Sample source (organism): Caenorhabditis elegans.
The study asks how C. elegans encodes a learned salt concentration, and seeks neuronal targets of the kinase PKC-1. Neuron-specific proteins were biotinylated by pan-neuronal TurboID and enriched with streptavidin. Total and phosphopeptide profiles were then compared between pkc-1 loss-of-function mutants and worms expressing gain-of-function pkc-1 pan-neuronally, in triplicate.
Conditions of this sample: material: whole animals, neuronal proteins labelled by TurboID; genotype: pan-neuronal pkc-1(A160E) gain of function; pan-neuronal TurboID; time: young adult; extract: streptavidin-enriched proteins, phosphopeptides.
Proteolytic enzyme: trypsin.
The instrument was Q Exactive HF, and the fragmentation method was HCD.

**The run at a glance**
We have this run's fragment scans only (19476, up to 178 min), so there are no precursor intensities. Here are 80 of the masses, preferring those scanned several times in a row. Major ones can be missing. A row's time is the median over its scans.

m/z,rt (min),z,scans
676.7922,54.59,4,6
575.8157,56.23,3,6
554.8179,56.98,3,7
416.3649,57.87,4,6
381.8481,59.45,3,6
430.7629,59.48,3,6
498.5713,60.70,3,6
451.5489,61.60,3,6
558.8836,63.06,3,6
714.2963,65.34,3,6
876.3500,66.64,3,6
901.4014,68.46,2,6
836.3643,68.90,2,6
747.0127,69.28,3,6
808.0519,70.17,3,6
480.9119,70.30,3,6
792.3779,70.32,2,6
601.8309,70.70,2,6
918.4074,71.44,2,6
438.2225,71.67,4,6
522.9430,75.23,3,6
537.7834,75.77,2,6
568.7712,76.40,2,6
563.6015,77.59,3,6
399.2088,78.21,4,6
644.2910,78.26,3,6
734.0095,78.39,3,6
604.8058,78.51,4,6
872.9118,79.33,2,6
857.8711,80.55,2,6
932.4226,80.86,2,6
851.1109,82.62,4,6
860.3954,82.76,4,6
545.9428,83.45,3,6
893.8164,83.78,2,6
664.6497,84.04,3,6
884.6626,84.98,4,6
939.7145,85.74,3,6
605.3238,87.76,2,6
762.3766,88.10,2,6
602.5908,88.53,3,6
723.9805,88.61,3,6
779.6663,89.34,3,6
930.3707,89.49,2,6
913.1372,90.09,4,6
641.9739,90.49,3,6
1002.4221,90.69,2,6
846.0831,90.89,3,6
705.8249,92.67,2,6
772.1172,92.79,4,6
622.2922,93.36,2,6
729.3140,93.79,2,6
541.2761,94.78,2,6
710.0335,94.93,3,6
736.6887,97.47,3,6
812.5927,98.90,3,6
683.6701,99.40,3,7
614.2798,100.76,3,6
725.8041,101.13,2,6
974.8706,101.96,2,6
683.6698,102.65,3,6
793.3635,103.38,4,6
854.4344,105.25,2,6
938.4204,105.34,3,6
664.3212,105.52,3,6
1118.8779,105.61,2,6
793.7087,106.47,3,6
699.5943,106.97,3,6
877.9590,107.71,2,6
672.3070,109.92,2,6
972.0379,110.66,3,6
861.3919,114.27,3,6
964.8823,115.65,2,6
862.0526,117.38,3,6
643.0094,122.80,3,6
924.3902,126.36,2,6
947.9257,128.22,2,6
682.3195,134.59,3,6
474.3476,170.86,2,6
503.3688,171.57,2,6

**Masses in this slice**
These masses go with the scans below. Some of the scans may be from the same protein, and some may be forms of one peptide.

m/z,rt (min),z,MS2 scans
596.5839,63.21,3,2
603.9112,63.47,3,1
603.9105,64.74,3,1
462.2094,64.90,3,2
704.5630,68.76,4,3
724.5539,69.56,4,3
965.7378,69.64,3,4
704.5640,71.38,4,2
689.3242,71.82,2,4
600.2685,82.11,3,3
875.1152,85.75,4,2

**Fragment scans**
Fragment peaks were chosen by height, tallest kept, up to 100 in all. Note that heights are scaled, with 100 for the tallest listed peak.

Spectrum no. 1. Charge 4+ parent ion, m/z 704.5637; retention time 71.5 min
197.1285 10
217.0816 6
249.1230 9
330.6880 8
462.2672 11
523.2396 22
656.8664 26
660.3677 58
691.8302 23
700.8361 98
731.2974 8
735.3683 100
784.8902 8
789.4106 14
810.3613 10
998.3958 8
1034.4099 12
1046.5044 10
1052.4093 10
Identified fragments:
735.3683	y13-H3PO4++
660.3677	y6
523.2396	y13+++
789.4106	y7
1034.4099	b9-H2O
462.2672	y4
1052.4093	b9
1046.5044	y9
197.1285	internal-PV
249.1230	a2
330.6880	y6++
731.2974	b6-H2O
217.0816	internal-SE
Hits:
  EFDKNDSESPVPS[Phospho]EKEQEPTTVSR (confidence 0.85)
  something else (confidence 0.15)
From: AO13 ankyrin (unc-44, Q17343)

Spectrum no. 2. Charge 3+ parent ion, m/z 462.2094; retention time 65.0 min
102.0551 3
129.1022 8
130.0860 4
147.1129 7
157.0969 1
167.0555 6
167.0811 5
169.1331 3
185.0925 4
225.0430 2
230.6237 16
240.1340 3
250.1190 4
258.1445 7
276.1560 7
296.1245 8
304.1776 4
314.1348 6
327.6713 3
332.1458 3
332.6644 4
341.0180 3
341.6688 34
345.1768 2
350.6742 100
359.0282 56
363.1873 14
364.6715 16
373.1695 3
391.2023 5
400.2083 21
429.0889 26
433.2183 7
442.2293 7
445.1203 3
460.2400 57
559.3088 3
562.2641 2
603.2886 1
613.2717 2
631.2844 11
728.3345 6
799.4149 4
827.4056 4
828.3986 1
Identified fragments:
460.2400	y4
230.6237	y4++
364.6715	b6-H3PO4++
363.1873	y3
631.2844	b5-H3PO4
129.1022	y1-H2O
296.1245	internal-PSE-H2O
433.2183	b3
147.1129	y1
276.1560	y2
442.2293	y4-H2O
258.1445	y2-H2O
314.1348	internal-PSE
728.3345	b6-H3PO4
827.4056	b7-H3PO4
130.0860	y1-NH3
304.1776	b2
102.0551	E immonium
559.3088	y5
562.2641	b4
345.1768	y3-H2O
Hits:
  RFEES[Phospho]PVPSEK (confidence 0.99)
From: AO13 ankyrin (unc-44, Q17343)

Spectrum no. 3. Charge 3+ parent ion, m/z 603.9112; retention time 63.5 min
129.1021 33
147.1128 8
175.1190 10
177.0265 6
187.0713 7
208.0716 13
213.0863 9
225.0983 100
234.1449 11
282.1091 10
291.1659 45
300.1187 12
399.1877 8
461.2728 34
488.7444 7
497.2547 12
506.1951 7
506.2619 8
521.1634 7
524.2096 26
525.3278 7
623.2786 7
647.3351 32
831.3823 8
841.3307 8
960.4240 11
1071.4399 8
Identified fragments:
225.0983	b2
291.1659	y3
461.2728	y5
129.1021	y1-H2O
647.3351	y7
524.2096	b5
300.1187	internal-PDS
960.4240	y10-H3PO4
234.1449	y2
282.1091	internal-PDS-H2O
213.0863	internal-PD
399.1877	internal-PDSV
831.3823	y9-H3PO4
147.1128	y1
187.0713	internal-GE
623.2786	b6
506.1951	b5-H2O
Hits:
  SHPDSVEES[Phospho]DGEGLGSK (confidence 0.99)
From: AO13 ankyrin (unc-44, Q17343)

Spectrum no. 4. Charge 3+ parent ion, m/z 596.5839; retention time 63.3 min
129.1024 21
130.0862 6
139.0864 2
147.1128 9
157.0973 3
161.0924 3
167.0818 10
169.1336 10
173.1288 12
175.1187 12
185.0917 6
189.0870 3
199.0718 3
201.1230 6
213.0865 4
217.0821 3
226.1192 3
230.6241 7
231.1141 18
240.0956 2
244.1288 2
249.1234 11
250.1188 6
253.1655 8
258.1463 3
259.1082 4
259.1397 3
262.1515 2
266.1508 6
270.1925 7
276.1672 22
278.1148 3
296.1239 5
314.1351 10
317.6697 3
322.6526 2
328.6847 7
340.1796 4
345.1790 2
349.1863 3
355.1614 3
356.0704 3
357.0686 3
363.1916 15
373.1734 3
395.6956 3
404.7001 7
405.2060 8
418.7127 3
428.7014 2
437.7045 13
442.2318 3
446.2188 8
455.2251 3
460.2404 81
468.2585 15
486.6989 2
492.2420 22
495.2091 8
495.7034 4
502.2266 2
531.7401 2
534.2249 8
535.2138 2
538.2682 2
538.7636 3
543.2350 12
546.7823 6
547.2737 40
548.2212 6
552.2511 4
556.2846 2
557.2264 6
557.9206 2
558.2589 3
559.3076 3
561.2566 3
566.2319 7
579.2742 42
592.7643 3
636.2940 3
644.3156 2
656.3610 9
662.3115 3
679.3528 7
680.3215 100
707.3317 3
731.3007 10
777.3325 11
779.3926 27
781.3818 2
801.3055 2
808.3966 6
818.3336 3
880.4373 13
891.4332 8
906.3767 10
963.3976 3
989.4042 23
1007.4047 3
Identified fragments:
460.2404	y4
129.1024	y1-H2O
363.1916	y3
249.1234	a2
314.1351	internal-PSE
731.3007	b6-H2O
147.1128	y1
656.3610	y6
328.6847	y6++
566.2319	b10-H3PO4++
230.6241	y4++
130.0862	y1-NH3
296.1239	internal-PSE-H2O
259.1082	b2-H2O
559.3076	y5
442.2318	y4-H2O
707.3317	y13-H3PO4++
818.3336	b7-H2O
258.1463	y2-H2O
502.2266	b4-H2O
345.1790	y3-H2O
Hits:
  EFDKNDSES[Phospho]PVPSEK (confidence 0.75)
  EFDKNDS[Phospho]ESPVPSEK (confidence 0.15)
From: AO13 ankyrin (unc-44, Q17343)

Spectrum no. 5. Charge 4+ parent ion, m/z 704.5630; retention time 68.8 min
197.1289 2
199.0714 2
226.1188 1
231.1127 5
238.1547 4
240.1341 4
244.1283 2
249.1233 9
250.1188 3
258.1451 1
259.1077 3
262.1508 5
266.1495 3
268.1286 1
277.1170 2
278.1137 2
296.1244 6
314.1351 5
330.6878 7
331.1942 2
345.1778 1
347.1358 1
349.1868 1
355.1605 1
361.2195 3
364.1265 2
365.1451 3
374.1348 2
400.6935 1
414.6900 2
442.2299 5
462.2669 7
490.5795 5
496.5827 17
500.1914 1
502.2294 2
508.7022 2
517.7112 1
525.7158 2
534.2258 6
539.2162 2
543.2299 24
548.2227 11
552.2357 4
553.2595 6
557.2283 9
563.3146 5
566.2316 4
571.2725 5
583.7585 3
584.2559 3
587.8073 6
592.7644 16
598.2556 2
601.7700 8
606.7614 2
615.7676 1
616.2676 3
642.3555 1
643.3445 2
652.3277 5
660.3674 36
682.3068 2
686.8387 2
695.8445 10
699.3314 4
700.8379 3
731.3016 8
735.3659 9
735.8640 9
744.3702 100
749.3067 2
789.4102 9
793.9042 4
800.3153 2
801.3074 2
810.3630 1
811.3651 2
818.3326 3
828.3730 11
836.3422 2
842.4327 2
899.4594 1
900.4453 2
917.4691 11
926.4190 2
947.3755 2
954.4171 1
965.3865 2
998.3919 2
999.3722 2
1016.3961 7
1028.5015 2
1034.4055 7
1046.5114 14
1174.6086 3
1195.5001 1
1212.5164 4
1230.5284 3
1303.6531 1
The same precursor as scan 1, but 3 min earlier. A modification may sit on another residue here, which would move the fragments between the two sites. Recurring here: that scan's y4, y6, y6++, y7 and y9.
Identified fragments:
744.3702	y13++
660.3674	y6
496.5827	y13+++
1046.5114	y9
917.4691	y8
695.8445	y12++
735.8640	y13-NH3++
789.4102	y7
735.3659	y13-H2O++
249.1233	a2
731.3016	b6-H2O
330.6878	y6++
1034.4055	b9-H3PO4
462.2669	y4
296.1244	internal-PSE-H2O
587.8073	y10++
442.2299	internal-PSEK
563.3146	y5
314.1351	internal-PSE
571.2725	internal-PSEKE
262.1508	y2
652.3277	y11++
699.3314	internal-PSEKEQ
793.9042	y14++
240.1341	internal-EK-H2O
566.2316	b10-H3PO4++
1230.5284	b11-H3PO4
1174.6086	y10
259.1077	b2-H2O
361.2195	y3
818.3326	b7-H2O
616.2676	b5-H2O
686.8387	y12-H2O++
374.1348	b3-H2O
643.3445	y6-NH3
749.3067	b6
947.3755	b8-H2O
502.2294	b4-H2O
842.4327	y15++
197.1289	internal-PV
900.4453	y8-NH3
244.1283	internal-DK
965.3865	b8
1028.5015	y9-H2O
277.1170	b2
836.3422	b7
364.1265	internal-S[Phospho]PV
642.3555	y6-H2O
517.7112	b9-H3PO4++
258.1451	internal-EK
899.4594	y8-H2O
345.1778	internal-SEK
615.7676	b11-H3PO4++
355.1605	internal-QEP
1303.6531	y11
Hits:
  EFDKNDSES[Phospho]PVPSEKEQEPTTVSR (confidence 0.98)
From: AO13 ankyrin (unc-44, Q17343)

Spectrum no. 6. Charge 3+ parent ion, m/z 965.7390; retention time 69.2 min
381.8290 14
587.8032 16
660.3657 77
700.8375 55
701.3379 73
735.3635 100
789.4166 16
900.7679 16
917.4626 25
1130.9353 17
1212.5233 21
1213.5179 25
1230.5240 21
Identified fragments:
735.3635	y13-H3PO4++
660.3657	y6
917.4626	y8
1230.5240	b11-H3PO4
587.8032	y10++
789.4166	y7
Hits:
  EFDKNDSES[Phospho]PVPS[Phospho]EKEQEPTTVSR (confidence 0.45)
  EFDKNDS[Phospho]ESPVPS[Phospho]EKEQEPTTVSR (confidence 0.10)
  something else (confidence 0.45)
From: AO13 ankyrin (unc-44, Q17343), if the peptide is right

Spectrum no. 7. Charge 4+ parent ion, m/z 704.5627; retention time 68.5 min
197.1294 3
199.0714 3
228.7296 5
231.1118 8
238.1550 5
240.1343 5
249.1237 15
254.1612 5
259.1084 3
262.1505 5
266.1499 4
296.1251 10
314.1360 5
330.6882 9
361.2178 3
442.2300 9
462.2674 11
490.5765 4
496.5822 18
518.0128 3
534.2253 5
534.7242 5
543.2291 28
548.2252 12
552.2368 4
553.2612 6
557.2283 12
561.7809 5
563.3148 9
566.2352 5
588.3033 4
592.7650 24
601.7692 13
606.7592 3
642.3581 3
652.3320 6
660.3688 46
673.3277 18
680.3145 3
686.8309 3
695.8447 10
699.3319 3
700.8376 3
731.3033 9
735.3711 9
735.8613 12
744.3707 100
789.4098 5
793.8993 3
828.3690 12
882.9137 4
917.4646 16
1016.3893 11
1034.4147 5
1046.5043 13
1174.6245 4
Same precursor as scan 5 and at about the same time. Recurring here: that scan's y7, y8, y9, y11++, y12++, y13++, y13+++ and y14++.
Identified fragments:
744.3707	y13++
660.3688	y6
496.5822	y13+++
917.4646	y8
249.1237	a2
1046.5043	y9
735.8613	y13-NH3++
462.2674	y4
695.8447	y12++
296.1251	internal-PSE-H2O
330.6882	y6++
731.3033	b6-H2O
442.2300	internal-PSEK
563.3148	y5
735.3711	y13-H2O++
652.3320	y11++
789.4098	y7
1034.4147	b9-H3PO4
314.1360	internal-PSE
262.1505	y2
566.2352	b10-H3PO4++
686.8309	y12-H2O++
361.2178	y3
699.3319	internal-PSEKEQ
793.8993	y14++
259.1084	b2-H2O
642.3581	y6-H2O
197.1294	internal-PV
Hits:
  EFDKNDSES[Phospho]PVPSEKEQEPTTVSR (confidence 0.80)
  EFDKNDS[Phospho]ESPVPSEKEQEPTTVSR (confidence 0.20)
From: AO13 ankyrin (unc-44, Q17343)

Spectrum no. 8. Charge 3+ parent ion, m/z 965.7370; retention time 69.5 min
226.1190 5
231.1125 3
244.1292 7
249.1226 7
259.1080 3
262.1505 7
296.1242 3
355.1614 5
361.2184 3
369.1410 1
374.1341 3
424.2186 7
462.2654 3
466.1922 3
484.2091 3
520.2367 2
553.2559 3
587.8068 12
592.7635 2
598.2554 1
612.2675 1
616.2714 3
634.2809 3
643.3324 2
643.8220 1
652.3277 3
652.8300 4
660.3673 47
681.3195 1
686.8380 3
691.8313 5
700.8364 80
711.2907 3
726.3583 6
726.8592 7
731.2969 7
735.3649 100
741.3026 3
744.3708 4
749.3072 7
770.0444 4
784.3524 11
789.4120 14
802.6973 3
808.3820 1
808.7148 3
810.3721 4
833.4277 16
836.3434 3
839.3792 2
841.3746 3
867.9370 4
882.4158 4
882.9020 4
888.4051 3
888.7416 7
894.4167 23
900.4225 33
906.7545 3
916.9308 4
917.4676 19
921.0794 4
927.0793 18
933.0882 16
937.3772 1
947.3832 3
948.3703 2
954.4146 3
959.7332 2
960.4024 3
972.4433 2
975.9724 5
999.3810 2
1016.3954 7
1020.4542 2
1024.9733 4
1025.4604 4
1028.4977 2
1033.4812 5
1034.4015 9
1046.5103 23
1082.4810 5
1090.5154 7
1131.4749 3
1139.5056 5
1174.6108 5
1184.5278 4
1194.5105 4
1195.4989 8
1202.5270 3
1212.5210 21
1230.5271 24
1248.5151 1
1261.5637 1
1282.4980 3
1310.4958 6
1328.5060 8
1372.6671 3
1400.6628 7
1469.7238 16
Compared with scan 1, the neutral mass is about 79.96 Da heavier. Recurring here: scan 1's y4, y6, y7 and y9.
Identified fragments:
735.3649	y13-H3PO4++
660.3673	y6
1230.5271	b11-H3PO4
1046.5103	y9
917.4676	y8
1469.7238	y13-H3PO4
933.0882	parent-H3PO4+++
833.4277	y15-H3PO4++
789.4120	y7
587.8068	y10++
784.3524	y13++
1034.4015	b9-H3PO4
1328.5060	b11
749.3072	b6
244.1292	internal-DK
731.2969	b6-H2O
262.1505	y2
249.1226	a2
1310.4958	b11-H2O
1139.5056	y20-H3PO4++
1174.6108	y10
355.1614	internal-QEP
1082.4810	y19-H3PO4++
652.8300	y11++ M+1
882.4158	y15++
1024.9733	y18-H3PO4++
916.9308	y16-H3PO4++
947.3832	b8-H2O
634.2809	b5
652.3277	y11++
374.1341	b3-H2O
616.2714	b5-H2O
361.2184	y3
259.1080	b2-H2O
462.2654	y4
1372.6671	y12-H3PO4
686.8380	y12-H3PO4++
1131.4749	y19++
836.3434	b7
948.3703	b8-NH3
643.3324	y6-NH3
959.7332	parent-H2O+++
1028.4977	y9-H2O
520.2367	b4
643.8220	y11-NH3++
Hits:
  EFDKNDSES[Phospho]PVPS[Phospho]EKEQEPTTVSR (confidence 0.98)
From: AO13 ankyrin (unc-44, Q17343)

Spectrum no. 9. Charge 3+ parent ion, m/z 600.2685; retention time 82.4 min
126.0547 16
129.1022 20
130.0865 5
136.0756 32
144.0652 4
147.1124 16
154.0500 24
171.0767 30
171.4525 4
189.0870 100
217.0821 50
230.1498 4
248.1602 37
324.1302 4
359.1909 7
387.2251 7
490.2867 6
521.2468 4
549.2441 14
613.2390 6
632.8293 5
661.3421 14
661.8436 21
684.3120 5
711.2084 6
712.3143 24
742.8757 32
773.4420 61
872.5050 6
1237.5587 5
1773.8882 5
Identified fragments:
189.0870	a2
773.4420	y7
217.0821	b2
248.1602	y2
742.8757	y14-H3PO4++
136.0756	Y immonium
661.8436	y13-H3PO4++ M+1
129.1022	y1-H2O
147.1124	y1
661.3421	y13-H3PO4++
387.2251	y7++
359.1909	y3-H2O
490.2867	y4
872.5050	y8
130.0865	y1-NH3
632.8293	y12-H3PO4++
324.1302	internal-EGH
230.1498	y2-H2O
Hits:
  SEYGS[Phospho]EGHVPSVIETK (confidence 0.99)
From: AO13 ankyrin (unc-44, Q17343)

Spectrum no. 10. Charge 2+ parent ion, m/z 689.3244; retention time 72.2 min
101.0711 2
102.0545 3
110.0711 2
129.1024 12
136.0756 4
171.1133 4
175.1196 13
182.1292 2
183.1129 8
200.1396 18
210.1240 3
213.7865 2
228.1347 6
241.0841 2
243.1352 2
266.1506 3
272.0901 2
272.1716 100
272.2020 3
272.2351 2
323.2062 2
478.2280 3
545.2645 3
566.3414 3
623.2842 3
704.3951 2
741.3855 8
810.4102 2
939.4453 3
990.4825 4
Identified fragments:
272.1716	y2
200.1396	a2
175.1196	y1
741.3855	y7
228.1347	b2
171.1133	internal-VA
939.4453	y9-H3PO4
210.1240	b2-H2O
102.0545	E immonium
545.2645	y5
243.1352	internal-LE
810.4102	y8-H3PO4
323.2062	b3-H2O
101.0711	a1
Hits:
  QVLES[Phospho]PVASDPR (confidence 0.99)
From: AO13 ankyrin (unc-44, Q17343)

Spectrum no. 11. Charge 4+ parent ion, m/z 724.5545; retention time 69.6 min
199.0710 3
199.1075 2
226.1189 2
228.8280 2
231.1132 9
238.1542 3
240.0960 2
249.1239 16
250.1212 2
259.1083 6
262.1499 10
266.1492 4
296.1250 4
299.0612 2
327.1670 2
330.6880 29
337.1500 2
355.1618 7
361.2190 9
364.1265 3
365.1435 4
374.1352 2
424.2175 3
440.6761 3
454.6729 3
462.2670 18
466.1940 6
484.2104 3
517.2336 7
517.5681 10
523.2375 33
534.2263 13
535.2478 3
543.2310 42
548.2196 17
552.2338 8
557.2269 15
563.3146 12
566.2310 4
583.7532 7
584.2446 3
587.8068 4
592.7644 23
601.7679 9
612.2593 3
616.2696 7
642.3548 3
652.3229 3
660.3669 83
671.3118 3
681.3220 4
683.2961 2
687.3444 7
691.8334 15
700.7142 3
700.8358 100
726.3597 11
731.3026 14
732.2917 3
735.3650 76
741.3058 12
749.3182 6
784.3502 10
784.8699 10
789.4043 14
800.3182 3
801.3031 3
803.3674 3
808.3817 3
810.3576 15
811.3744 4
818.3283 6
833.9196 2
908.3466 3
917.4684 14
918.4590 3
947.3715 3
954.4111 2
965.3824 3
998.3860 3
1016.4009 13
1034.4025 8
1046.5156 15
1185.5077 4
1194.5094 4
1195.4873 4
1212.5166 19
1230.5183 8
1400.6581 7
Same neutral mass as scan 8, at another charge and at about the same time. Recurring here: that scan's y4, y6, y7, y8, y9, y10++, y11++ and y13++.
Identified fragments:
660.3669	y6
735.3650	y13-H3PO4++
523.2375	y13+++
330.6880	y6++
462.2670	y4
249.1239	a2
1046.5156	y9
917.4684	y8
789.4043	y7
731.3026	b6-H2O
563.3146	y5
784.3502	y13++
262.1499	y2
361.2190	y3
1230.5183	b11-H3PO4
1034.4025	b9-H3PO4
355.1618	internal-QEP
616.2696	b5-H2O
259.1083	b2-H2O
818.3283	b7-H2O
566.2310	b10-H3PO4++
587.8068	y10++
642.3548	y6-H2O
947.3715	b8-H2O
965.3824	b8
364.1265	internal-S[Phospho]PV
652.3229	y11++
199.1075	internal-PT
337.1500	internal-QEP-H2O
374.1352	b3-H2O
Hits:
  EFDKNDSES[Phospho]PVPS[Phospho]EKEQEPTTVSR (confidence 0.95)
From: AO13 ankyrin (unc-44, Q17343)

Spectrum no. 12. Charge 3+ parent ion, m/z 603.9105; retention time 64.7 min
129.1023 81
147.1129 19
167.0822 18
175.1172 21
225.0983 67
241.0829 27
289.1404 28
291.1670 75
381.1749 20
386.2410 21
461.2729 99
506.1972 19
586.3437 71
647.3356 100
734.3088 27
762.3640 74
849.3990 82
The same precursor as scan 3. A modification may sit on another residue here, which would move the fragments between the two sites. Shared peaks include scan 3's b2, y1, y3, y5 and y7.
Identified fragments:
647.3356	y7
461.2729	y5
849.3990	y9
129.1023	y1-H2O
291.1670	y3
762.3640	y8
225.0983	b2
734.3088	b7-H3PO4
386.2410	y4-H2O
147.1129	y1
506.1972	b5-H3PO4
Hits:
  SHPDS[Phospho]VEESDGEGLGSK (confidence 0.95)
From: AO13 ankyrin (unc-44, Q17343)

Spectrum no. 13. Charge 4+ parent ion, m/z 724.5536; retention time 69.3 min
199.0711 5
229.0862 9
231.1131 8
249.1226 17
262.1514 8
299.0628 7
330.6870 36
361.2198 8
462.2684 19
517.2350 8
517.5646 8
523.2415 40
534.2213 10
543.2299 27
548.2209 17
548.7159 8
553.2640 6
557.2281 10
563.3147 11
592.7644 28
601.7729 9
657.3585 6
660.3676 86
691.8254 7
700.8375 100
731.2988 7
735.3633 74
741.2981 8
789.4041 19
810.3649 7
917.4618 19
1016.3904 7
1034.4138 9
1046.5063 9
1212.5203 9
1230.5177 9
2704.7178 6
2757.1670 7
The same precursor as scan 11 and at about the same time. Recurring here: scan 11's y4, y5, y6, y6++, y7, y8, y9 and y13+++.
Identified fragments:
660.3676	y6
735.3633	y13-H3PO4++
523.2415	y13+++
330.6870	y6++
789.4041	y7
917.4618	y8
462.2684	y4
249.1226	a2
563.3147	y5
1046.5063	y9
1230.5177	b11-H3PO4
1034.4138	b9-H3PO4
262.1514	y2
361.2198	y3
731.2988	b6-H2O
Hits:
  EFDKNDSES[Phospho]PVPS[Phospho]EKEQEPTTVSR (confidence 0.70)
  EFDKNDS[Phospho]ESPVPS[Phospho]EKEQEPTTVSR (confidence 0.20)
From: AO13 ankyrin (unc-44, Q17343)

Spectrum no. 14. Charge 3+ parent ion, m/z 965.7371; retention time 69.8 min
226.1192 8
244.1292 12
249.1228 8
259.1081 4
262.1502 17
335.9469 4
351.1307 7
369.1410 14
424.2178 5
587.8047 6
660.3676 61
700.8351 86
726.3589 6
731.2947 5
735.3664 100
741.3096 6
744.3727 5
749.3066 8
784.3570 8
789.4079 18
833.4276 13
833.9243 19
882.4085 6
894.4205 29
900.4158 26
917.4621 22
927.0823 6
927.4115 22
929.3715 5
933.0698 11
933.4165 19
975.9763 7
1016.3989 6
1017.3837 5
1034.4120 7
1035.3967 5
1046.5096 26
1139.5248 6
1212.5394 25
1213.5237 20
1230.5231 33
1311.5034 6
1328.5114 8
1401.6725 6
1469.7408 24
The same precursor as scan 8 and at about the same time. The peaks in common include that scan's y2, y6, y7, y8, y9, y10++, y13++ and y15++.
Identified fragments:
735.3664	y13-H3PO4++
660.3676	y6
1230.5231	b11-H3PO4
1046.5096	y9
1469.7408	y13-H3PO4
917.4621	y8
833.9243	y15-H3PO4++ M+1
789.4079	y7
262.1502	y2
833.4276	y15-H3PO4++
244.1292	internal-DK
933.0698	parent-H3PO4+++
249.1228	a2
1328.5114	b11
784.3570	y13++
749.3066	b6
1034.4120	b9-H3PO4
587.8047	y10++
882.4085	y15++
731.2947	b6-H2O
259.1081	b2-H2O
Hits:
  EFDKNDSES[Phospho]PVPS[Phospho]EKEQEPTTVSR (confidence 0.70)
  EFDKNDS[Phospho]ESPVPS[Phospho]EKEQEPTTVSR (confidence 0.20)
From: AO13 ankyrin (unc-44, Q17343)

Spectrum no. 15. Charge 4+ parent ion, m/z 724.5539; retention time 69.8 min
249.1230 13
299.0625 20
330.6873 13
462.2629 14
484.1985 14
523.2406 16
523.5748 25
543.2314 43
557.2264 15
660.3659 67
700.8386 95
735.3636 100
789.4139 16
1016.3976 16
Identified fragments:
735.3636	y13-H3PO4++
660.3659	y6
523.5748	y13+++ M+1
789.4139	y7
523.2406	y13+++
462.2629	y4
330.6873	y6++
249.1230	a2
Hits:
  EFDKNDSES[Phospho]PVPS[Phospho]EKEQEPTTVSR (confidence 0.45)
  EFDKNDS[Phospho]ESPVPS[Phospho]EKEQEPTTVSR (confidence 0.10)
  something else (confidence 0.45)
From: AO13 ankyrin (unc-44, Q17343), if the peptide is right

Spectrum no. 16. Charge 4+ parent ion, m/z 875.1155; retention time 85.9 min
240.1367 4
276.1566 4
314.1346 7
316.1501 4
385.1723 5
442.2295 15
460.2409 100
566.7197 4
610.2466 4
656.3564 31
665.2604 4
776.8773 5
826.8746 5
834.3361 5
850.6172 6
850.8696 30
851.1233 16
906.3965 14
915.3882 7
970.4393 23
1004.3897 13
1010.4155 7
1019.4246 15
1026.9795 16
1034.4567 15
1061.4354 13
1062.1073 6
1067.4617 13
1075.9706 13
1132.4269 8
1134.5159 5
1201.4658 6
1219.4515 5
Identified fragments:
460.2409	y4
656.3564	y6
970.4393	y16-H3PO4++
1026.9795	y17-H3PO4++
1019.4246	y16++
442.2295	y4-H2O
1034.4567	b10-H3PO4
906.3965	b9-H3PO4
1067.4617	y17-NH3++
1004.3897	b9
1061.4354	y26+++
1075.9706	y17++
1132.4269	b10
1010.4155	y16-H2O++
314.1346	internal-PSE
850.6172	parent-H3PO4++++
1201.4658	b11-H2O
776.8773	y13-H3PO4++
1219.4515	b11
385.1723	b4-H3PO4
1134.5159	y19-H3PO4++
566.7197	b10++
665.2604	b12-H2O++
610.2466	b11++
276.1566	y2
316.1501	b3
Hits:
  SIDS[Phospho]PHASEQSQIEEEHERFEES[Phospho]PVPSEK (confidence 0.75)
  SIDSPHAS[Phospho]EQSQIEEEHERFEES[Phospho]PVPSEK (confidence 0.05)
  S[Phospho]IDSPHASEQSQIEEEHERFEES[Phospho]PVPSEK (confidence 0.05)
From: AO13 ankyrin (unc-44, Q17343)

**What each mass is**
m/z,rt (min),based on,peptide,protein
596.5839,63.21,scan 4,EFDKNDSES[Phospho]PVPSEK (site uncertain),unc-44
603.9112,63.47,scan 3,SHPDSVEES[Phospho]DGEGLGSK,unc-44
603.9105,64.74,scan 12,SHPDS[Phospho]VEESDGEGLGSK,unc-44
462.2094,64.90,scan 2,RFEES[Phospho]PVPSEK,unc-44
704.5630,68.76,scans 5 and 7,EFDKNDSES[Phospho]PVPSEKEQEPTTVSR,unc-44
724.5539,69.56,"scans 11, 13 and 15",EFDKNDSES[Phospho]PVPS[Phospho]EKEQEPTTVSR,unc-44
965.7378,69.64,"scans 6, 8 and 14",EFDKNDSES[Phospho]PVPS[Phospho]EKEQEPTTVSR,unc-44
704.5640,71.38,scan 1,EFDKNDSESPVPS[Phospho]EKEQEPTTVSR,unc-44
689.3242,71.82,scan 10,QVLES[Phospho]PVASDPR,unc-44
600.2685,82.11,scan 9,SEYGS[Phospho]EGHVPSVIETK,unc-44
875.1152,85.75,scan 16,SIDS[Phospho]PHASEQSQIEEEHERFEES[Phospho]PVPSEK (site uncertain),unc-44

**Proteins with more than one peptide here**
- Scans 1, 2, 3, 4, 5, 7, 8, 9, 10, 11, 12, 13, 14 and 16: 7 peptides of AO13 ankyrin (unc-44, Q17343). These scans cover residues 2703-2719, 2952-2963, 3086-3101, 3306-3334 and 3391-3414 of its 6994 residues. Scans 6 and 15 may belong here too.